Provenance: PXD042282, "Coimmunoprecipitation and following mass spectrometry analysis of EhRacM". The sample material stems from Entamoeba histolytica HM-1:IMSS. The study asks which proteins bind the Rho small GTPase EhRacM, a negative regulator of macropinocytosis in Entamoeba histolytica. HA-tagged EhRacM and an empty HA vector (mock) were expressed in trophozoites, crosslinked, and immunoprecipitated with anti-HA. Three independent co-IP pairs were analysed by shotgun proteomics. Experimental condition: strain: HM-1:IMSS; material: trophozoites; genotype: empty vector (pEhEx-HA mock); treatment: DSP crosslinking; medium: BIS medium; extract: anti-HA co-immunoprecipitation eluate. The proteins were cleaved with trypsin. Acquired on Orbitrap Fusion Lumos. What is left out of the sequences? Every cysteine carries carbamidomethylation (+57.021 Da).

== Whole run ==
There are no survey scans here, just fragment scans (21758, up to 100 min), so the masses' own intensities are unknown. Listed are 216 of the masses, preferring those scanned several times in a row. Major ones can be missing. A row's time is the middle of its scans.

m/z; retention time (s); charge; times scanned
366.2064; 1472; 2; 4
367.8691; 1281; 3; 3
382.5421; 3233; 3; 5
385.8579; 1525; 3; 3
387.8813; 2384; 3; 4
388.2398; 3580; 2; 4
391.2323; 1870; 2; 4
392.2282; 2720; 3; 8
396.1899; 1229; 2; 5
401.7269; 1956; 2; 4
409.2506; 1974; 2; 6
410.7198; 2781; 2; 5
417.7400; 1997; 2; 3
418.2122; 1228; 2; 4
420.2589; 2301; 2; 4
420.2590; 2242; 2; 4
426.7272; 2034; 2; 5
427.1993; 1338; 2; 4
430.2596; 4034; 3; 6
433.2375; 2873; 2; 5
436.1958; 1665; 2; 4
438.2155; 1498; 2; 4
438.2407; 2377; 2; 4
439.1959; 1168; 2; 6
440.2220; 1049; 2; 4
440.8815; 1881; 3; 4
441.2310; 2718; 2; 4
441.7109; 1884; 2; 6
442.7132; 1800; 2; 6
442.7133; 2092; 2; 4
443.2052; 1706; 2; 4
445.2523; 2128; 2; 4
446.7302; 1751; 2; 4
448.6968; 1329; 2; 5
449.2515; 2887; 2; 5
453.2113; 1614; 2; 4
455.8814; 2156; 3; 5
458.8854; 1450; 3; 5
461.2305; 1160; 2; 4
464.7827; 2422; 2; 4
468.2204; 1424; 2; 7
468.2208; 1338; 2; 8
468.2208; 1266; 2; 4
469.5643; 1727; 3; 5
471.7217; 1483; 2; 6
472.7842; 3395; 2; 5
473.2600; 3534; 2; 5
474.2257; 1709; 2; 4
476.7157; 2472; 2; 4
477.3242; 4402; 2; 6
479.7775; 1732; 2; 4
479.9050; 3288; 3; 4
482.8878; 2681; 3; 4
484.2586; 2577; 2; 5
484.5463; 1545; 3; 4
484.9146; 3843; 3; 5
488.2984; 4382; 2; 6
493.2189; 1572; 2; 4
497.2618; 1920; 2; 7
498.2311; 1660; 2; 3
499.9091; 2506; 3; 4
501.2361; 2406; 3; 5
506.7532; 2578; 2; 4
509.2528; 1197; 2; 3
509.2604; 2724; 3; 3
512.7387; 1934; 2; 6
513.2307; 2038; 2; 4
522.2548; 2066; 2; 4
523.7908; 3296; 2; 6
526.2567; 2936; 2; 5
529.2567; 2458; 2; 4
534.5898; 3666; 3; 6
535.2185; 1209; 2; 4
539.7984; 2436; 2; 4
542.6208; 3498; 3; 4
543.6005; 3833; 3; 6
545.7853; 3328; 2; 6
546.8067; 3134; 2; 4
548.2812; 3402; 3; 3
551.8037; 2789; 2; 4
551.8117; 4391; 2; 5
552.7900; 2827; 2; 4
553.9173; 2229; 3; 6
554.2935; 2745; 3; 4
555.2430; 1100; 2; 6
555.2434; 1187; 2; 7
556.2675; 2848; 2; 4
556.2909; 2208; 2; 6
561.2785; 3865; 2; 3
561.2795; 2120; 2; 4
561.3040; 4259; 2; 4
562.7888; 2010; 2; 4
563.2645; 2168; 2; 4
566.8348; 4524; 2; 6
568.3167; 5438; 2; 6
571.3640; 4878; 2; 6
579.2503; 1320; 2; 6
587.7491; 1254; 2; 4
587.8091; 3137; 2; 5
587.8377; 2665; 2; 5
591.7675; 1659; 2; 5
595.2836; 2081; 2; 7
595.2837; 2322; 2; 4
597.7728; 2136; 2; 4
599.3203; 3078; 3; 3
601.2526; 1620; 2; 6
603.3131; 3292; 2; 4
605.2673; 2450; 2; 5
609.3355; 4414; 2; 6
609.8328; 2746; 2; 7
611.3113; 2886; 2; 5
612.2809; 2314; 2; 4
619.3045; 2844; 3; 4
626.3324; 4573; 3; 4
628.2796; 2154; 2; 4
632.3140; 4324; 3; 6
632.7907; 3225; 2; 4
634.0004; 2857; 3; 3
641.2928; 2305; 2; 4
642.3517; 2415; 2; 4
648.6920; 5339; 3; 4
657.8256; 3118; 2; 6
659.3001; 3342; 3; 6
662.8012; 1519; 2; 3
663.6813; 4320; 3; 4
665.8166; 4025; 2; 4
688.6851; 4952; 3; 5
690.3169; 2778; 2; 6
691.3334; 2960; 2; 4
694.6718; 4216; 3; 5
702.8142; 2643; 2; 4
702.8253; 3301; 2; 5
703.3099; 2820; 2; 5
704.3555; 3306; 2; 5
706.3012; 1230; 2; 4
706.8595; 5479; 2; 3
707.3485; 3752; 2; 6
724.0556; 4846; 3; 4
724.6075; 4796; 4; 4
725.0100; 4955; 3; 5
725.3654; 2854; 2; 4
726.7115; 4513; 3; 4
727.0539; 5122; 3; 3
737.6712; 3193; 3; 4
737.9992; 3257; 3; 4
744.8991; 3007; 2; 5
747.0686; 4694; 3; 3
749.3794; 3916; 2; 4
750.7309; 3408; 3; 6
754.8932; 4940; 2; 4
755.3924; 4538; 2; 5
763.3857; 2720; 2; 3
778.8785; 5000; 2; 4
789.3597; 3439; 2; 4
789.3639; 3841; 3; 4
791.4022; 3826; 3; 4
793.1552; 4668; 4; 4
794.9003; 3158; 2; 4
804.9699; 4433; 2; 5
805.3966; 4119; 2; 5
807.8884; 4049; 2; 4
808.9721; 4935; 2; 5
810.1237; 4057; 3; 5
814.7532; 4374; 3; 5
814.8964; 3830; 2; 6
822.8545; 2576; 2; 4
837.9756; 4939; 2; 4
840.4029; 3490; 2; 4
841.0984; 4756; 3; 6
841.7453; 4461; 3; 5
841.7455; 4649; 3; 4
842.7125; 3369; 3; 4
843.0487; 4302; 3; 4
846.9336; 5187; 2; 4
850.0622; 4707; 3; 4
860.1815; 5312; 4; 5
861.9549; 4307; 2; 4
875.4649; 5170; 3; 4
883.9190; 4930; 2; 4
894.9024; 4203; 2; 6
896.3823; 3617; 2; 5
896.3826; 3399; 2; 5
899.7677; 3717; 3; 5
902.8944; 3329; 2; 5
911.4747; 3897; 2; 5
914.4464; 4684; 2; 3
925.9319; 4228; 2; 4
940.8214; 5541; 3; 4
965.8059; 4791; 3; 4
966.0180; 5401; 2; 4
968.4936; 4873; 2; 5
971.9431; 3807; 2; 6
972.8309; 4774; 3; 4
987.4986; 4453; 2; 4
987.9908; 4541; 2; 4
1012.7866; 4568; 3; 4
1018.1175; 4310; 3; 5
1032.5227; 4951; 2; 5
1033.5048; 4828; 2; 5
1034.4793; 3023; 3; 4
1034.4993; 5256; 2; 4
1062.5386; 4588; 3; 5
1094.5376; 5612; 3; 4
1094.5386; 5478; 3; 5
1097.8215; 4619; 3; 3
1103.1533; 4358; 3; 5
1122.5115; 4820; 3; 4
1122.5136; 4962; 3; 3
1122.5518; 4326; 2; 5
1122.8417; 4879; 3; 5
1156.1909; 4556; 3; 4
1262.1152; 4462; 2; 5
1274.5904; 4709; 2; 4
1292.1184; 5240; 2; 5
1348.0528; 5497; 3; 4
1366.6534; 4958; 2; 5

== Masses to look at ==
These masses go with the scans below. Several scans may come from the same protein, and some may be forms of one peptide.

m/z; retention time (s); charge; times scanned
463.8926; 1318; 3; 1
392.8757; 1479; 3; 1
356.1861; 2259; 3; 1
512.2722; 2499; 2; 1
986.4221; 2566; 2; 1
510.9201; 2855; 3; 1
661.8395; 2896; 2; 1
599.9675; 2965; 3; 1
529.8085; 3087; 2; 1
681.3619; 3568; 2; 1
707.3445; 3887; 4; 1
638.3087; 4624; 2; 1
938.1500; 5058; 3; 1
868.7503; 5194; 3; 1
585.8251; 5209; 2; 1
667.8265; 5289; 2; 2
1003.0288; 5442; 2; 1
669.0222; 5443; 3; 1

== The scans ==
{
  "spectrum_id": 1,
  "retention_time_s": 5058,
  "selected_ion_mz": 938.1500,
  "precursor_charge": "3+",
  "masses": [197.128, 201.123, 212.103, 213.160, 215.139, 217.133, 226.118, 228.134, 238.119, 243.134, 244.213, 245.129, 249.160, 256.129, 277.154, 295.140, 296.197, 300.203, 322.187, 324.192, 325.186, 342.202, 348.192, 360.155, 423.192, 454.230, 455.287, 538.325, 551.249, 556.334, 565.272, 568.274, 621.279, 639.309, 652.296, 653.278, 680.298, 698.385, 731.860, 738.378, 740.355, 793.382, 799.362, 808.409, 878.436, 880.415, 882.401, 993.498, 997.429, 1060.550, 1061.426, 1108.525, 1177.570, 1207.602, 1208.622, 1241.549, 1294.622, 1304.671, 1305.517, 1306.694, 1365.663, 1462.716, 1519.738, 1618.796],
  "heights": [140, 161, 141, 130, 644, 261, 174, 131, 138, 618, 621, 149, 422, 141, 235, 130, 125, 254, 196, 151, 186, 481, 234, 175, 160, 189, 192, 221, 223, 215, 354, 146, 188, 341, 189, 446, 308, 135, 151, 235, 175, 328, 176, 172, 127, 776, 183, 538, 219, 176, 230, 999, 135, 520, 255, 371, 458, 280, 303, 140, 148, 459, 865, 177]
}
Assignments:
m/z 322.187: y2
m/z 226.118: y3^2
m/z 565.272: y4
m/z 680.298: y5
m/z 793.382: y6
m/z 880.415: y7
m/z 993.498: y8
m/z 1108.525: y9
m/z 1207.602: y10
m/z 1294.622: y11
m/z 1365.663: y12
m/z 1462.716: y13
m/z 731.860: y13^2
m/z 1519.738: y14
m/z 1618.796: y15
m/z 243.134: b2
m/z 342.202: b3
m/z 455.287: b4
m/z 556.334: b5
m/z 639.309: y11-17^2
m/z 324.192: b3-18
m/z 538.325: b5-18
m/z 215.139: a2
m/z 201.123: int(LS)
m/z 213.160: int(IV)
m/z 228.134: int(LN)
m/z 238.119: int(PAS-18)
m/z 256.129: int(PAS)
m/z 325.186: int(PLN)
m/z 454.230: int(PLNE)
m/z 568.274: int(PLNEN)
Suggested sequence: EIVITPLNENAVGPASVDLSLDNEFR, probability 99%
Protein: Deoxycytidine triphosphate deaminase, putative (EHI_140240, C4M472)

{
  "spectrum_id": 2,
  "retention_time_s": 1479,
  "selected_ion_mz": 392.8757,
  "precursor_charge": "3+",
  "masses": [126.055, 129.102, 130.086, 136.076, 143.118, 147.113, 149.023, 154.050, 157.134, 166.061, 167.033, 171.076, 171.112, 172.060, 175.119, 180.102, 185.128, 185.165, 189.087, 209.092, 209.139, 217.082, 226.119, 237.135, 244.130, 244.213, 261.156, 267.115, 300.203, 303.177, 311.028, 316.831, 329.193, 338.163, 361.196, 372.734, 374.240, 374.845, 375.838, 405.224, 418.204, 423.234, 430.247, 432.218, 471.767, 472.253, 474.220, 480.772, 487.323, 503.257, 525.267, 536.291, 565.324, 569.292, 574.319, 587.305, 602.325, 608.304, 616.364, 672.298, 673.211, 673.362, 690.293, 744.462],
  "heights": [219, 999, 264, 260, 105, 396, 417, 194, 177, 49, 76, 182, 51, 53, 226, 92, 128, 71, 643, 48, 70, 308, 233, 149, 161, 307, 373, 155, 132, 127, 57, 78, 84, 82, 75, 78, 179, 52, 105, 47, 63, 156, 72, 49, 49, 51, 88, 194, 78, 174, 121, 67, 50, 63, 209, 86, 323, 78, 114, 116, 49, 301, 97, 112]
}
Assignments:
m/z 147.113: y1
m/z 261.156: y2
m/z 374.240: y3
m/z 487.323: y4
m/z 616.364: y5
m/z 744.462: y6
m/z 372.734: y6^2
m/z 430.247: y7^2
m/z 480.772: y8^2
m/z 217.082: b2
m/z 690.293: b6
m/z 129.102: y1-18
m/z 130.086: y1-17
m/z 244.130: y2-17
m/z 471.767: y8-18^2
m/z 472.253: y8-17^2
m/z 536.291: y9-18^2
m/z 189.087: a2
m/z 474.220: int(ETDK)
Suggested sequence: SETDKEIINK, probability 99%
Protein: Thioredoxin (EHI_017000, C4MAK2)
Probably co-isolated: IAVAEQR (2+), giving y1 175.119, b2 185.128, y2 303.177, y3 432.218, y4 503.257, y5 602.325, y6 673.362

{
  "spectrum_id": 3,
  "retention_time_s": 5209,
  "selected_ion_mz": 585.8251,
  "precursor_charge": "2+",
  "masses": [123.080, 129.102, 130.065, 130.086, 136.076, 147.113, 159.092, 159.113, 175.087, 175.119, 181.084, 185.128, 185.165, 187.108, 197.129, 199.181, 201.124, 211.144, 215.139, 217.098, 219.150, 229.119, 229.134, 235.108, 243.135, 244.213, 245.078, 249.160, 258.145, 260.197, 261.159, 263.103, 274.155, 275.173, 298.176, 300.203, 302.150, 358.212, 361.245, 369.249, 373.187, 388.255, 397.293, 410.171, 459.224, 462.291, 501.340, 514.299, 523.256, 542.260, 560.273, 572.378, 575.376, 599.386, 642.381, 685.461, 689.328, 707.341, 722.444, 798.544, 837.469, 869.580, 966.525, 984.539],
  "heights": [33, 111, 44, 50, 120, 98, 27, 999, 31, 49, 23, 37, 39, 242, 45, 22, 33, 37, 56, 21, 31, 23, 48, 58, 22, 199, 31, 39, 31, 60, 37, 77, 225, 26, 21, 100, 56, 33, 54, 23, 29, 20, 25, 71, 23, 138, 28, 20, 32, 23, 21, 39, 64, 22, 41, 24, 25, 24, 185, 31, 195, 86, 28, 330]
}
Assignments:
m/z 147.113: y1
m/z 260.197: y2
m/z 361.245: y3
m/z 462.291: y4
m/z 575.376: y5
m/z 722.444: y6
m/z 837.469: y7
m/z 984.539: y8
m/z 187.108: b2
m/z 129.102: y1-18
m/z 130.086: y1-17
m/z 966.525: y8-18
m/z 159.113: a2
m/z 197.129: int(LT-18)
m/z 215.139: int(LT)
m/z 235.108: int(FD-28)
m/z 261.159: int(FL)
m/z 263.103: int(FD)
m/z 410.171: int(FDF)
m/z 523.256: int(FDFL)
Suggested sequence: SVFDFLTTLK, probability 99%
Protein: Uncharacterized protein (EHI_060410, C4M6J6)

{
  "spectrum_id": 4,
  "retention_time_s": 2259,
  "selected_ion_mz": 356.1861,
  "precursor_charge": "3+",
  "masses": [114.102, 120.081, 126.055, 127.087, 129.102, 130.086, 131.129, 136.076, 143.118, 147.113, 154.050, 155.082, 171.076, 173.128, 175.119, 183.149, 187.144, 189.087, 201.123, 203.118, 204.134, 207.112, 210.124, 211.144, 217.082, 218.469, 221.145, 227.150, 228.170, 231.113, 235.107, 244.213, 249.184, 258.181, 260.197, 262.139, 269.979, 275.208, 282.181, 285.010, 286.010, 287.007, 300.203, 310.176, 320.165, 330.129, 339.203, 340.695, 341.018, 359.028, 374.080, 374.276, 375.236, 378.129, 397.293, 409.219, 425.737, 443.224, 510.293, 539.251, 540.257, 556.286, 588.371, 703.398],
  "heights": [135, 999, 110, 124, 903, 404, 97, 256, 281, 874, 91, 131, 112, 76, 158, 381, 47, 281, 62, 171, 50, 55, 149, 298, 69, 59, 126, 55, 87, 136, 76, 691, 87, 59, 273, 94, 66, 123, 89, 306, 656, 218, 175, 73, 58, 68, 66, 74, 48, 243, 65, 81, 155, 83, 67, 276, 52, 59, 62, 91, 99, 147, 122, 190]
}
Assignments:
m/z 147.113: y1
m/z 275.208: y2
m/z 374.276: y3
m/z 588.371: y5
m/z 703.398: y6
m/z 425.737: y7^2
m/z 217.082: b2
m/z 129.102: y1-18
m/z 130.086: y1-17
m/z 258.181: y2-17
m/z 189.087: a2
m/z 330.129: int(DDV)
m/z 378.129: int(FDD)
m/z 120.081: immonium F
Suggested sequence: SEFDDVVKK, probability 99%
Protein: Thioredoxin (EHI_017000, C4MAK2)

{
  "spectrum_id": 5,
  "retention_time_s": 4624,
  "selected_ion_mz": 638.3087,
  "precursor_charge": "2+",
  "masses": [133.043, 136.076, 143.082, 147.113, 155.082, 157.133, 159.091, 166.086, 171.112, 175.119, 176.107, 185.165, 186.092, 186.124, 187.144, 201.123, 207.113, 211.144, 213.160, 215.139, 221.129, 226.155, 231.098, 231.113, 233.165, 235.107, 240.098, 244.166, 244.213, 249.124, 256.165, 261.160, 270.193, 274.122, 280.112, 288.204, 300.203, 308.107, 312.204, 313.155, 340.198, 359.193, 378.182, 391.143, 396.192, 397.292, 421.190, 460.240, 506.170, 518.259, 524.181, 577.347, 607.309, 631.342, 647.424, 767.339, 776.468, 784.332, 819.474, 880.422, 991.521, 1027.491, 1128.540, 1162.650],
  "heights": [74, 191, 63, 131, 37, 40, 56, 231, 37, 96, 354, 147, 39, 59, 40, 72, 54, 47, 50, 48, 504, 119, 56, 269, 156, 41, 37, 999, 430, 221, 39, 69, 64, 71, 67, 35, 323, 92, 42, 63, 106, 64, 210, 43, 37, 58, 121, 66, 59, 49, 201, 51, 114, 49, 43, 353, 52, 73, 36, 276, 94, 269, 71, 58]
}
Assignments:
m/z 147.113: y1
m/z 244.166: y2
m/z 359.193: y3
m/z 460.240: y4
m/z 607.309: y5
m/z 767.339: y6
m/z 880.422: y7
m/z 1027.491: y8
m/z 1128.540: y9
m/z 249.124: b2
m/z 396.192: b3
m/z 226.155: y2-18
m/z 231.113: b2-18
m/z 378.182: b3-18
m/z 221.129: a2
m/z 233.165: int(FL-28)
m/z 261.160: int(FL)
m/z 274.122: int(LC)
m/z 280.112: int(CF-28)
m/z 308.107: int(CF)
m/z 421.190: int(FLC)
m/z 524.181: int(CFTD)
m/z 133.043: immonium C(cam)
Suggested sequence: FTFLCFTDPK, probability 99%
Protein: Thioredoxin (EHI_017000, C4MAK2)

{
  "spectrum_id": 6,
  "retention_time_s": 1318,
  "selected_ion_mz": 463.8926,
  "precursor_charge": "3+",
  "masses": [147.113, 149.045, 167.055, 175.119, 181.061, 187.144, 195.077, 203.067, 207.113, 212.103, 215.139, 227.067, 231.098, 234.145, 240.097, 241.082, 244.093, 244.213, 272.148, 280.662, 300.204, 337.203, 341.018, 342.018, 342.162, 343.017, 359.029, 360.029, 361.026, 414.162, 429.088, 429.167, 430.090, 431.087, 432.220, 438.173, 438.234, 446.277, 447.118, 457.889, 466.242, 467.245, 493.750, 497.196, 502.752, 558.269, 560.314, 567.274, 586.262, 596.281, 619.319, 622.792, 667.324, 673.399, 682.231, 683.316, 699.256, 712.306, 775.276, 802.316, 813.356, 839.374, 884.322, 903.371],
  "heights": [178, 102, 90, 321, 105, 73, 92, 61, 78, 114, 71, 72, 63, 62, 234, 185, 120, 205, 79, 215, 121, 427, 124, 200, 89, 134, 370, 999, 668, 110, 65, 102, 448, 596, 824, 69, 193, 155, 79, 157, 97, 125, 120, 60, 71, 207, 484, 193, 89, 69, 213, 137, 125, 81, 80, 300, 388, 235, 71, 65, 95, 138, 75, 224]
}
Assignments:
m/z 175.119: y1
m/z 432.220: y4
m/z 560.314: y5
m/z 280.662: y5^2
m/z 673.399: y6
m/z 337.203: y6^2
m/z 438.234: y8^2
m/z 502.752: y9^2
m/z 567.274: y10^2
m/z 272.148: y5-17^2
m/z 493.750: y9-18^2
m/z 558.269: y10-18^2
m/z 622.792: y11-17^2
m/z 240.097: b2-17
m/z 497.196: b4-18
m/z 699.256: b6-18
m/z 457.889: prec-18^3
Suggested sequence: QQEESDIKGAER, probability 99%
Protein: Uncharacterized protein (EHI_178890, C4LUV3)

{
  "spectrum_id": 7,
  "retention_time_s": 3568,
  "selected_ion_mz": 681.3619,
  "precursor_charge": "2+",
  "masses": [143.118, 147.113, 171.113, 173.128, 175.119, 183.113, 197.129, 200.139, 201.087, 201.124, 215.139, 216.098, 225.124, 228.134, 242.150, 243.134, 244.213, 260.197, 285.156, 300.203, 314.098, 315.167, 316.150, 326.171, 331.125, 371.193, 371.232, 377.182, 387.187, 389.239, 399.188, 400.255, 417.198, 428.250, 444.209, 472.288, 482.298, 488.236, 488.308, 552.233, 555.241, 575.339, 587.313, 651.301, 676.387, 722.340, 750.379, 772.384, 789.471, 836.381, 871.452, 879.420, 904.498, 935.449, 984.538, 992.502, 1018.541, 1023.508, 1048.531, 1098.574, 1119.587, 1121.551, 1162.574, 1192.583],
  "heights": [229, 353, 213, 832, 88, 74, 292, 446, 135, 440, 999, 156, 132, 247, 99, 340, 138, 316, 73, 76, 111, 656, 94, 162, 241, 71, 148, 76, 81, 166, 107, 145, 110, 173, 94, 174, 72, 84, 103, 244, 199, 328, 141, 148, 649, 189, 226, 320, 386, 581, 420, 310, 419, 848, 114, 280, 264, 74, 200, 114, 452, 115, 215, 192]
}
Assignments:
m/z 147.113: y1
m/z 260.197: y2
m/z 389.239: y3
m/z 488.308: y4
m/z 575.339: y5
m/z 676.387: y6
m/z 789.471: y7
m/z 904.498: y8
m/z 1018.541: y9
m/z 1119.587: y10
m/z 243.134: b2
m/z 371.232: y3-18
m/z 225.124: b2-18
m/z 326.171: b3-18
m/z 555.241: b5-18
m/z 215.139: a2
m/z 316.150: int(SVE)
m/z 331.125: int(TND)
m/z 417.198: int(DLTS)
m/z 444.209: int(LTND)
Suggested sequence: ELTNDLTSVEIK, probability 99%
Protein: Uncharacterized protein (EHI_178890, C4LUV3)
Probably co-isolated: GIAELEYDTPVR (2+), giving b2 171.113, y1 175.119, b3 242.150, b4 371.193, y4 472.288, y5 587.313, y6 750.379, y7 879.420, y8 992.502, y9 1121.551, y10 1192.583

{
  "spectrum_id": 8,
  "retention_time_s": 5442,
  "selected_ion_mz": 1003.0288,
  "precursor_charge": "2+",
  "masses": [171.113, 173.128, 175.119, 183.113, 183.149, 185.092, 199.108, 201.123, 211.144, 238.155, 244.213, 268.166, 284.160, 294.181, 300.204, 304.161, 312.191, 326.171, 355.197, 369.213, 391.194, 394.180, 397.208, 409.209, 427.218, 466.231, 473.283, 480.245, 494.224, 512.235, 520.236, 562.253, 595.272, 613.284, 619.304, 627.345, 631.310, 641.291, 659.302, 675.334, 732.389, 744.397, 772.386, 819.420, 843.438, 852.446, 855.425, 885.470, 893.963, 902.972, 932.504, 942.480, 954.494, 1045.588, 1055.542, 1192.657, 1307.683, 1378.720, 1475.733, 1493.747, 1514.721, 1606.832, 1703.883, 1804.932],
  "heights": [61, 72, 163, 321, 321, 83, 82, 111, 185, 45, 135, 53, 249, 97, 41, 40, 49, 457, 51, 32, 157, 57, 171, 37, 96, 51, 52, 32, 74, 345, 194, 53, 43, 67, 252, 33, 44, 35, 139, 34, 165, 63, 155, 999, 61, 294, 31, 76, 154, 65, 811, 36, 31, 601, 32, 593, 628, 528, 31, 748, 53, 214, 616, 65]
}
Assignments:
m/z 175.119: y1
m/z 304.161: y2
m/z 391.194: y3
m/z 520.236: y4
m/z 619.304: y5
m/z 732.389: y6
m/z 819.420: y7
m/z 932.504: y8
m/z 1045.588: y9
m/z 1192.657: y10
m/z 1307.683: y11
m/z 1378.720: y12
m/z 1493.747: y13
m/z 1606.832: y14
m/z 1703.883: y15
m/z 852.446: y15^2
m/z 1804.932: y16
m/z 902.972: y16^2
m/z 201.123: b2
m/z 1475.733: y13-18
m/z 843.438: y15-18^2
m/z 893.963: y16-18^2
m/z 183.113: b2-18
m/z 284.160: b3-18
m/z 1055.542: b10-18
m/z 173.128: a2
m/z 171.113: int(TP-28)
m/z 183.149: int(PL-28)
m/z 199.108: int(TP)
m/z 211.144: int(PL)
m/z 294.181: int(TPL-18)
m/z 312.191: int(TPL)
m/z 326.171: int(PLD)
m/z 397.208: int(PLDA)
m/z 427.218: int(TPLD)
m/z 512.235: int(PLDAD)
m/z 659.302: int(PLDADF)
Suggested sequence: VTTPLDADFLISLVESER, probability 99%
Protein: Trm112p-like protein (EHI_099300, C4M6C9)

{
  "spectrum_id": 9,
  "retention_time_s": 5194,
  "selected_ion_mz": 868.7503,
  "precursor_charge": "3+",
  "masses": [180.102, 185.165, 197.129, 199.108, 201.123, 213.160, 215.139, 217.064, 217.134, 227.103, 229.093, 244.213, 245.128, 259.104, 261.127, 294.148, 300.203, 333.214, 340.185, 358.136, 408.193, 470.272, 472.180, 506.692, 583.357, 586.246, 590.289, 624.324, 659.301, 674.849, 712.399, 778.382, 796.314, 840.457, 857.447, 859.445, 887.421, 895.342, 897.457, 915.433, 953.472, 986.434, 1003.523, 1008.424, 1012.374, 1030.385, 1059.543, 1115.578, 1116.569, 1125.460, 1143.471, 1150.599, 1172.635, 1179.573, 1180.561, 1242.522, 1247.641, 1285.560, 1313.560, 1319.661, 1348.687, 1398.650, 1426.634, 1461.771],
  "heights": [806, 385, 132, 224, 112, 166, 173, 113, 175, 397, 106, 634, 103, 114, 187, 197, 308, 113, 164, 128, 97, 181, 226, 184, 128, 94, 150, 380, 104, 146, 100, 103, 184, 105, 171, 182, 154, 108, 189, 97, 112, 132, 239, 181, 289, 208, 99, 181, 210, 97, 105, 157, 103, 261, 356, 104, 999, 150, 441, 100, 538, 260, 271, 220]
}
Assignments:
m/z 333.214: y3
m/z 470.272: y4
m/z 583.357: y5
m/z 712.399: y6
m/z 840.457: y7
m/z 1003.523: y8
m/z 1150.599: y9
m/z 1247.641: y10
m/z 624.324: y10^2
m/z 1348.687: y11
m/z 674.849: y11^2
m/z 1461.771: y12
m/z 261.127: b2
m/z 796.314: b7
m/z 1030.385: b9
m/z 1143.471: b10
m/z 197.129: b2-64
m/z 1012.374: b9-18
m/z 1125.460: b10-18
m/z 408.193: int(PFY)
m/z 778.382: int(PFYQEL)
Suggested sequence: LM[Oxidation]GDDTFM[Oxidation]SLITPFYQELHSVK, probability 99%
Protein: Thioredoxin (EHI_017000, C4MAK2)

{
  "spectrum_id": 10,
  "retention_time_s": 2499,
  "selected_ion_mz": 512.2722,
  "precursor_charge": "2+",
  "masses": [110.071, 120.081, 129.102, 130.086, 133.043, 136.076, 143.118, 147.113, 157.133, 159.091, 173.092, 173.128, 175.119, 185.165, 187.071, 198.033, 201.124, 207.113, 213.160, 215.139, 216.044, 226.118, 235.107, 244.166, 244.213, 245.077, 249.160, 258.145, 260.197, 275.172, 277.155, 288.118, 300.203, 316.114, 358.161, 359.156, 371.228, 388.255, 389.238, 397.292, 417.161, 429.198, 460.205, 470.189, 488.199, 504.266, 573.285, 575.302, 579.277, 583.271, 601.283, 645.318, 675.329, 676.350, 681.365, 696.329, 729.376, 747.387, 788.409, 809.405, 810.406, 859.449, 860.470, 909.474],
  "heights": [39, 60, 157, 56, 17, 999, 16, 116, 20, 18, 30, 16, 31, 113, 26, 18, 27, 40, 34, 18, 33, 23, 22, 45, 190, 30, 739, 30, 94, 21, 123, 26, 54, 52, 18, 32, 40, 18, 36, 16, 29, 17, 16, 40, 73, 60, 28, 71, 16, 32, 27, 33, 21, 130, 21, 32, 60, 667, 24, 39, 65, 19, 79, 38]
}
Assignments:
m/z 147.113: y1
m/z 260.197: y2
m/z 389.238: y3
m/z 504.266: y4
m/z 575.302: y5
m/z 676.350: y6
m/z 747.387: y7
m/z 860.470: y8
m/z 277.155: b2
m/z 129.102: y1-18
m/z 130.086: y1-17
m/z 371.228: y3-18
m/z 729.376: y7-18
m/z 249.160: a2
m/z 173.092: int(AT)
m/z 187.071: int(AD)
m/z 245.077: int(DE)
m/z 288.118: int(TAD)
m/z 316.114: int(ADE)
m/z 358.161: int(DEL)
m/z 359.156: int(ATAD)
m/z 417.161: int(TADE)
m/z 429.198: int(ADEL)
m/z 136.076: immonium Y
Suggested sequence: YIATADELK, probability 99%
Protein: Thioredoxin (EHI_017000, C4MAK2)

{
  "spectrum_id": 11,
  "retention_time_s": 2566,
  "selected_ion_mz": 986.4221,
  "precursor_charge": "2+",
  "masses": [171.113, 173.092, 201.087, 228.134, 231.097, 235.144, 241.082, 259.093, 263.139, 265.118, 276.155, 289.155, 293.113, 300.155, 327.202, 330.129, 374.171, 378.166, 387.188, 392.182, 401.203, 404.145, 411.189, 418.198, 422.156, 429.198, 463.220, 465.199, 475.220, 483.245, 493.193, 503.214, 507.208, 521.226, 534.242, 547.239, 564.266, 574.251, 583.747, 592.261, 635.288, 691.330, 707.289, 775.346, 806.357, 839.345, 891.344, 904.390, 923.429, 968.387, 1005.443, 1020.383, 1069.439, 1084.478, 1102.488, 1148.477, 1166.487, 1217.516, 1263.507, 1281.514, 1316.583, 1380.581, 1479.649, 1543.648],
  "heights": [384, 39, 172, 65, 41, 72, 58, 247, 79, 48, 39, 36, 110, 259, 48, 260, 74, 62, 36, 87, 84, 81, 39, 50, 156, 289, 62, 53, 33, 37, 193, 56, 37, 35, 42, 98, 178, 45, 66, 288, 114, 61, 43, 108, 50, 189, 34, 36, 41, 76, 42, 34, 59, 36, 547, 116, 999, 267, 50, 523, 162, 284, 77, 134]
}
Assignments:
m/z 276.155: y2
m/z 534.242: y4
m/z 635.288: y5
m/z 839.345: y7
m/z 968.387: y8
m/z 1069.439: y9
m/z 1166.487: y10
m/z 583.747: y10^2
m/z 1281.514: y11
m/z 1380.581: y12
m/z 1543.648: y13
m/z 171.113: b2
m/z 300.155: b3
m/z 429.198: b4
m/z 592.261: b5
m/z 691.330: b6
m/z 806.357: b7
m/z 387.188: y3-18
m/z 775.346: y7-64
m/z 904.390: y8-64
m/z 1005.443: y9-64
m/z 1102.488: y10-64
m/z 1148.477: y10-18
m/z 1217.516: y11-64
m/z 1263.507: y11-18
m/z 1316.583: y12-64
m/z 1479.649: y13-64
m/z 411.189: b4-18
m/z 574.251: b5-18
m/z 401.203: a4
m/z 564.266: a5
m/z 173.092: int(AE-28)
m/z 201.087: int(AE)
m/z 231.097: int(TE)
m/z 235.144: int(YV-28)
m/z 241.082: int(EE-18)
m/z 259.093: int(EE)
m/z 263.139: int(YV)
m/z 265.118: int(EY-28)
m/z 293.113: int(EY)
m/z 330.129: int(AEE)
m/z 374.171: int(EYV-18)
m/z 378.166: int(YVD)
m/z 392.182: int(EYV)
m/z 404.145: int(EEY-18)
m/z 422.156: int(EEY)
m/z 475.220: int(YVDP)
m/z 493.193: int(AEEY)
m/z 507.208: int(EYVD)
m/z 521.226: int(EEYV)
Suggested sequence: VAEEYVDPTEGM[Oxidation]TEEEK, probability 99%
Protein: Uncharacterized protein (EHI_178890, C4LUV3)

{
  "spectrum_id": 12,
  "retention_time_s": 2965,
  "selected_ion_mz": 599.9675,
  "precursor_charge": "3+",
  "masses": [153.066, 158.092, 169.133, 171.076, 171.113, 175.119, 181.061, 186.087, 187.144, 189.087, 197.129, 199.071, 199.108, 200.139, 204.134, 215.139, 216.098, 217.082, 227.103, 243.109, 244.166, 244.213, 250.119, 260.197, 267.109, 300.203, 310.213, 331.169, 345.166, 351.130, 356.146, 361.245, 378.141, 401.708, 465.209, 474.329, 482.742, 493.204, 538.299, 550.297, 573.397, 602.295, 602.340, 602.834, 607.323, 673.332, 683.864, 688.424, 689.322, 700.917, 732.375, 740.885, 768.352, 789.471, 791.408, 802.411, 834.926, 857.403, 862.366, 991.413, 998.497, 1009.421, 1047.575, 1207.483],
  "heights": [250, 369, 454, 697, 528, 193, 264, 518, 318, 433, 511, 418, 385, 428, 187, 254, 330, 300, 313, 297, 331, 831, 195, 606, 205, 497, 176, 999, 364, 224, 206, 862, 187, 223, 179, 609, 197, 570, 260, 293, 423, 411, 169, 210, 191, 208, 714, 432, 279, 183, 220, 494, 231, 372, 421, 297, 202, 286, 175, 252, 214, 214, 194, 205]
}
Assignments:
m/z 260.197: y2
m/z 361.245: y3
m/z 474.329: y4
m/z 573.397: y5
m/z 688.424: y6
m/z 789.471: y7
m/z 683.864: y11^2
m/z 740.885: y12^2
m/z 791.408: y13^2
m/z 834.926: y14^2
m/z 217.082: b2
m/z 1009.421: b8
m/z 732.375: y12-17^2
m/z 199.071: b2-18
m/z 862.366: b7-18
m/z 991.413: b8-18
m/z 1207.483: b10-18
m/z 189.087: a2
Suggested sequence: ESTNYREETDVITIK, probability 99%
Protein: Deoxycytidine triphosphate deaminase, putative (EHI_140240, C4M472)

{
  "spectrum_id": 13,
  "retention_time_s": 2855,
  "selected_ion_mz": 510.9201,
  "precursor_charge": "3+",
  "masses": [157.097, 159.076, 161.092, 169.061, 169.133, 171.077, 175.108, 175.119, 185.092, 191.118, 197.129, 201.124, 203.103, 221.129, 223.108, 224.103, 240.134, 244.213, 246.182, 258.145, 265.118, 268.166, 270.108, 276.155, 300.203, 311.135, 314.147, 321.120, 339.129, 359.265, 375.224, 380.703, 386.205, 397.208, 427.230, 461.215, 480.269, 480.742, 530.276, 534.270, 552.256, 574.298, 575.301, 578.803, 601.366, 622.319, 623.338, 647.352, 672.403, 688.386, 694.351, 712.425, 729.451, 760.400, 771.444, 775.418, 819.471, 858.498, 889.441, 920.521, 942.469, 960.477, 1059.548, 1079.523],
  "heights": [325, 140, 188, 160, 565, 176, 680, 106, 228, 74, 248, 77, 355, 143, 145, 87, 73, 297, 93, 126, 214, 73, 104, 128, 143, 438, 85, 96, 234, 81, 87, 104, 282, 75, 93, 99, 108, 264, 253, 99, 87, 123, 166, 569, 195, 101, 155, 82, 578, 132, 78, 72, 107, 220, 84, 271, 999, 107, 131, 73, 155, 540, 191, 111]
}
Assignments:
m/z 276.155: y2
m/z 623.338: y5
m/z 760.400: y6
m/z 380.703: y6^2
m/z 889.441: y7
m/z 960.477: y8
m/z 480.742: y8^2
m/z 1059.548: y9
m/z 530.276: y9^2
m/z 578.803: y10^2
m/z 622.319: y11^2
m/z 258.145: y2-18
m/z 942.469: y8-18
m/z 169.061: b2-18
m/z 270.108: b3-18
m/z 159.076: a2
m/z 268.166: int(PVA)
m/z 397.208: int(PVAE)
m/z 534.270: int(PVAEH)
m/z 647.352: int(PVAEHI)
Suggested sequence: EGTSPVAEHISFEK, probability 99%
Protein: Thioredoxin (EHI_017000, C4MAK2)
Probably co-isolated: TTFANQLVK (2+), giving b2 203.103, y2 246.182, y3 359.265, y5 601.366, y6 672.403, y7 819.471, y8 920.521

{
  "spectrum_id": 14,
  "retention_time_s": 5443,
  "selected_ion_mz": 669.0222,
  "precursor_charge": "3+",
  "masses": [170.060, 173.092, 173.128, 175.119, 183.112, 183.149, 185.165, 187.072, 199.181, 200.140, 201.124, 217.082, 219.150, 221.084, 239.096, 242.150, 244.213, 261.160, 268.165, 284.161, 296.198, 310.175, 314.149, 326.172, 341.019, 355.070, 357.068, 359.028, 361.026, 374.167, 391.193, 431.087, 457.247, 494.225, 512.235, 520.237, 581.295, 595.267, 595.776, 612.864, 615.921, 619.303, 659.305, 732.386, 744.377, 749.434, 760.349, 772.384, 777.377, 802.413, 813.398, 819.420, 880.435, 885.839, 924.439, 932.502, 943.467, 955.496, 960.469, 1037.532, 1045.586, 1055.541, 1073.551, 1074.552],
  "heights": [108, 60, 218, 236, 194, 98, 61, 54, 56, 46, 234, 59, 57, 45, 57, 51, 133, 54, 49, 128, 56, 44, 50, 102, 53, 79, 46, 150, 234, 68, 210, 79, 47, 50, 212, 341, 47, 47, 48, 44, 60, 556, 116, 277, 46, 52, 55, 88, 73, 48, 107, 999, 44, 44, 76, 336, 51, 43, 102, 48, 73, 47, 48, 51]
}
Same neutral mass as scan 8, at another charge and at about the same time. Recurring here: that scan's y1, y3, y4, y5, y6, y7, y8 and y9.
Assignments:
m/z 175.119: y1
m/z 391.193: y3
m/z 520.237: y4
m/z 619.303: y5
m/z 732.386: y6
m/z 819.420: y7
m/z 932.502: y8
m/z 1045.586: y9
m/z 201.124: b2
m/z 813.398: b8
m/z 960.469: b9
m/z 1073.551: b10
m/z 374.167: y3-17
m/z 183.112: b2-18
m/z 284.161: b3-18
m/z 1055.541: b10-18
m/z 173.128: a2
m/z 187.072: int(DA)
m/z 217.082: int(ES)
m/z 261.160: int(FL)
m/z 326.172: int(PLD)
m/z 512.235: int(PLDAD)
m/z 659.305: int(PLDADF)
m/z 1074.552: b10 iso1
Suggested sequence: VTTPLDADFLISLVESER, probability 99%
Protein: Trm112p-like protein (EHI_099300, C4M6C9)

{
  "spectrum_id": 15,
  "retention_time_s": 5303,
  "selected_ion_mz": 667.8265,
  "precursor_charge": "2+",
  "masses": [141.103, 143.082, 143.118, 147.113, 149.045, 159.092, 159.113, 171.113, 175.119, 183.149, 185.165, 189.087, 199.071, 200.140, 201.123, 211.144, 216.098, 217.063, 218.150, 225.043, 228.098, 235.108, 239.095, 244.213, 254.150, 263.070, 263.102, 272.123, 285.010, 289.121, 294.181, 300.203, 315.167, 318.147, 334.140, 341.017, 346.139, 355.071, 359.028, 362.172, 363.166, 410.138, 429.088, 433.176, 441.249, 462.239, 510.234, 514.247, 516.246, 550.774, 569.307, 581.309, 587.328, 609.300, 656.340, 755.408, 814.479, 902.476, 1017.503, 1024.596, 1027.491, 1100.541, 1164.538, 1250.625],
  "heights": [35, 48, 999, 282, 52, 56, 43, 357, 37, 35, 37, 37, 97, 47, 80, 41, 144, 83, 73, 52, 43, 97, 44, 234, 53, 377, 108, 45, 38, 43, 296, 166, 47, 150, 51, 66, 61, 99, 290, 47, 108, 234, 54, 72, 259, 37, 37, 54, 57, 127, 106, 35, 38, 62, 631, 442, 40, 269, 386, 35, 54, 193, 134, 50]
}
Assignments:
m/z 147.113: y1
m/z 294.181: y2
m/z 441.249: y3
m/z 569.307: y4
m/z 656.340: y5
m/z 755.408: y6
m/z 902.476: y7
m/z 1017.503: y8
m/z 1164.538: y9
m/z 171.113: b2
m/z 318.147: b3
m/z 433.176: b4
m/z 1100.541: y9-64
m/z 254.150: b3-64
m/z 516.246: b5-64
m/z 143.118: a2
m/z 216.098: int(SQ)
m/z 235.108: int(DF-28)
m/z 263.070: int(M[Oxidation]D)
m/z 263.102: int(DF)
m/z 315.167: int(VSQ)
m/z 362.172: int(DFV)
m/z 363.166: int(SQF)
m/z 410.138: int(M[Oxidation]DF)
m/z 510.234: int(SQFF)
Suggested sequence: GIM[Oxidation]DFVSQFFK, probability 99%
Protein: Thioredoxin (EHI_017000, C4MAK2)

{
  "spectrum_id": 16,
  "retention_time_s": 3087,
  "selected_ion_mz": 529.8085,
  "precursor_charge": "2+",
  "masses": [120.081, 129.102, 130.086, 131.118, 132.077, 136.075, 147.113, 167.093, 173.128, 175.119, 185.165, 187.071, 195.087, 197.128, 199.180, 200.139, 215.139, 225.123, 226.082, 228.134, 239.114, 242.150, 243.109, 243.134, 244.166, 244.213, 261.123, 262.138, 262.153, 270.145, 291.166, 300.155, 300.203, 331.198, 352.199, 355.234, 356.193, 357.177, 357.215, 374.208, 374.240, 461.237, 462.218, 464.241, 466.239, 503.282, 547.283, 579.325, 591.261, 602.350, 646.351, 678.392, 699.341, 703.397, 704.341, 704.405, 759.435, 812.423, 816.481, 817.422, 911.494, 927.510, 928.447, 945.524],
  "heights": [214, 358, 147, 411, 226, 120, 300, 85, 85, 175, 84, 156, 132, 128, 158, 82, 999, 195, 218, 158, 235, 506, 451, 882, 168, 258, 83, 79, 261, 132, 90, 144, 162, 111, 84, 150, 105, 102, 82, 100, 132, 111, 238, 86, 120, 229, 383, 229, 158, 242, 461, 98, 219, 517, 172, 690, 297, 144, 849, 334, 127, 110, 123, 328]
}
Assignments:
m/z 147.113: y1
m/z 374.240: y3
m/z 503.282: y4
m/z 602.350: y5
m/z 703.397: y6
m/z 352.199: y6^2
m/z 816.481: y7
m/z 945.524: y8
m/z 243.134: b2
m/z 129.102: y1-18
m/z 130.086: y1-17
m/z 357.215: y3-17
m/z 927.510: y8-18
m/z 225.123: b2-18
m/z 215.139: a2
m/z 357.177: int(VEQ)
Suggested sequence: IELTVEQVK, probability 99%
Protein: Thioredoxin (EHI_017000, C4MAK2)

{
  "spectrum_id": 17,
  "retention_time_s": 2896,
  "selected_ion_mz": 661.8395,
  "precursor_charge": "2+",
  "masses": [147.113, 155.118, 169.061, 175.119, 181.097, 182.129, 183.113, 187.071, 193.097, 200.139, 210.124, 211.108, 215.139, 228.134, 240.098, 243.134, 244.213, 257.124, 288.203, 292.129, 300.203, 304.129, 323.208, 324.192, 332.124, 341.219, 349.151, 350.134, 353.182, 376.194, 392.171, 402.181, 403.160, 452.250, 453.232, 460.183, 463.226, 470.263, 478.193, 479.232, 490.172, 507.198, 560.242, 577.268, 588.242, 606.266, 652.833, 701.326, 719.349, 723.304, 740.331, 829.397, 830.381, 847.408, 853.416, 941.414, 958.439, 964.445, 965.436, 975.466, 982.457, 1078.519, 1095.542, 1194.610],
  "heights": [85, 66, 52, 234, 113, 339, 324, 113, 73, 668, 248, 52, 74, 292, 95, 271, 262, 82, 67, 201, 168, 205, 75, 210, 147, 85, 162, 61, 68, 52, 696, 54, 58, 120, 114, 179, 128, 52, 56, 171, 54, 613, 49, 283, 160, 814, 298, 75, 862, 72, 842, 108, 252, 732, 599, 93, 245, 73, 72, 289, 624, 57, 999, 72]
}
Assignments:
m/z 175.119: y1
m/z 376.194: y3
m/z 463.226: y4
m/z 577.268: y5
m/z 740.331: y6
m/z 853.416: y7
m/z 982.457: y8
m/z 1095.542: y9
m/z 1194.610: y10
m/z 228.134: b2
m/z 341.219: b3
m/z 470.263: b4
m/z 560.242: y5-17
m/z 723.304: y6-17
m/z 964.445: y8-18
m/z 965.436: y8-17
m/z 1078.519: y9-17
m/z 210.124: b2-18
m/z 211.108: b2-17
m/z 323.208: b3-18
m/z 324.192: b3-17
m/z 452.250: b4-18
m/z 453.232: b4-17
m/z 200.139: a2
m/z 652.833: prec-18^2
m/z 215.139: int(LE-28)
m/z 243.134: int(LE)
m/z 403.160: int(NSSN)
Suggested sequence: QVLEIYNSSNR, probability 99%
Protein: Deoxycytidine triphosphate deaminase, putative (EHI_140240, C4M472)
Probably co-isolated: EGYQQLVDGCR (2+), giving b2 187.071, b3 350.134, y3 392.171, b4 478.193, y4 507.198, y5 606.266, y6 719.349, y7 847.408, y8 975.466

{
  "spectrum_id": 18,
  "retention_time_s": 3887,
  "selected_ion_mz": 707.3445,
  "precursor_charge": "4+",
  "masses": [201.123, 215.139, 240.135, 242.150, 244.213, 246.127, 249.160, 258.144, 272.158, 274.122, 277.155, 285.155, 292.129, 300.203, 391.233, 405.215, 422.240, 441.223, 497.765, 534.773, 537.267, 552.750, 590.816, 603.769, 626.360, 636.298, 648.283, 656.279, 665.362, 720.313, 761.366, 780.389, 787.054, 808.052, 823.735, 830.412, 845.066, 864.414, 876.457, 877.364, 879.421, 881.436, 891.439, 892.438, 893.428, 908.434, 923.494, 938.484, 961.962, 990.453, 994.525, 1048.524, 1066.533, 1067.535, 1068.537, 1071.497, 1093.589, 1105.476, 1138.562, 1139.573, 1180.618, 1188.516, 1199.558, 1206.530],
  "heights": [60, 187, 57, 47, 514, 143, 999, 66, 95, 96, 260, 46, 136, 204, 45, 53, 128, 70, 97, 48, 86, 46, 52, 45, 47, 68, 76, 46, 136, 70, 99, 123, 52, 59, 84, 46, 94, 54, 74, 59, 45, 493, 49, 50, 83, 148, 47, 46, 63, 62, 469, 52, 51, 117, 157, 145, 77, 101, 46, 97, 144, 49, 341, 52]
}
Assignments:
m/z 422.240: y3
m/z 537.267: y4
m/z 665.362: y5
m/z 780.389: y6
m/z 881.436: y7
m/z 441.223: y7^2
m/z 994.525: y8
m/z 497.765: y8^2
m/z 1093.589: y9
m/z 1180.618: y10
m/z 590.816: y10^2
m/z 893.428: y15^2
m/z 961.962: y16^2
m/z 808.052: y21^3
m/z 277.155: b2
m/z 405.215: b3
m/z 258.144: y2-17
m/z 864.414: y7-17
m/z 249.160: a2
m/z 215.139: int(IT)
m/z 285.155: int(QGV)
m/z 292.129: int(YQ)
Suggested sequence: LYQGVDDLHELDTM[Oxidation]SVITDKDFQK, probability 99%
Protein: Uncharacterized protein (EHI_178890, C4LUV3)

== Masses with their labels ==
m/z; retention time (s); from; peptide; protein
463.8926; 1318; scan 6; QQEESDIKGAER; Uncharacterized protein (C4LUV3)
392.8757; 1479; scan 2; SETDKEIINK; Thioredoxin (C4MAK2)
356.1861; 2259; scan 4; SEFDDVVKK; Thioredoxin (C4MAK2)
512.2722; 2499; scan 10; YIATADELK; Thioredoxin (C4MAK2)
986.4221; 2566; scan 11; VAEEYVDPTEGM[Oxidation]TEEEK; Uncharacterized protein (C4LUV3)
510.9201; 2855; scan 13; EGTSPVAEHISFEK; Thioredoxin (C4MAK2)
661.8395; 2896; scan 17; QVLEIYNSSNR; Deoxycytidine triphosphate deaminase, putative (C4M472)
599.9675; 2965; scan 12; ESTNYREETDVITIK; Deoxycytidine triphosphate deaminase, putative (C4M472)
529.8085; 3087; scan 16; IELTVEQVK; Thioredoxin (C4MAK2)
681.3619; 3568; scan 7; ELTNDLTSVEIK; Uncharacterized protein (C4LUV3)
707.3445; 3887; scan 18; LYQGVDDLHELDTM[Oxidation]SVITDKDFQK; Uncharacterized protein (C4LUV3)
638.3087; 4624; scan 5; FTFLCFTDPK; Thioredoxin (C4MAK2)
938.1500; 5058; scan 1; EIVITPLNENAVGPASVDLSLDNEFR; Deoxycytidine triphosphate deaminase, putative (C4M472)
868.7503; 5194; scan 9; LM[Oxidation]GDDTFM[Oxidation]SLITPFYQELHSVK; Thioredoxin (C4MAK2)
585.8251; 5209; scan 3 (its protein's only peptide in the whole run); SVFDFLTTLK; Uncharacterized protein (C4M6J6) (rests on one peptide)
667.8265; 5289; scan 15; GIM[Oxidation]DFVSQFFK; Thioredoxin (C4MAK2)
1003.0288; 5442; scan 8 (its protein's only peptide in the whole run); VTTPLDADFLISLVESER; Trm112p-like protein (C4M6C9) (rests on one peptide)
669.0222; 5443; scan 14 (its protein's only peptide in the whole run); VTTPLDADFLISLVESER; Trm112p-like protein (C4M6C9) (rests on one peptide)

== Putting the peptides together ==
- Scans 1, 12 and 17: 3 peptides of Deoxycytidine triphosphate deaminase, putative (EHI_140240, C4M472). These scans cover residues 17-42, 55-69 and 128-138 of its 171 residues.
- Scans 2, 4, 5, 9, 10, 13, 15 and 16: 8 peptides of Thioredoxin (EHI_017000, C4MAK2). These scans cover residues 32-41, 112-125, 157-175, 344-352, 431-441, 484-492 and 530-551 of its 563 residues.
- Scans 6, 7, 11 and 18: 4 peptides of Uncharacterized protein (EHI_178890, C4LUV3). These scans cover residues 50-66, 73-108 and 138-149 of its 213 residues.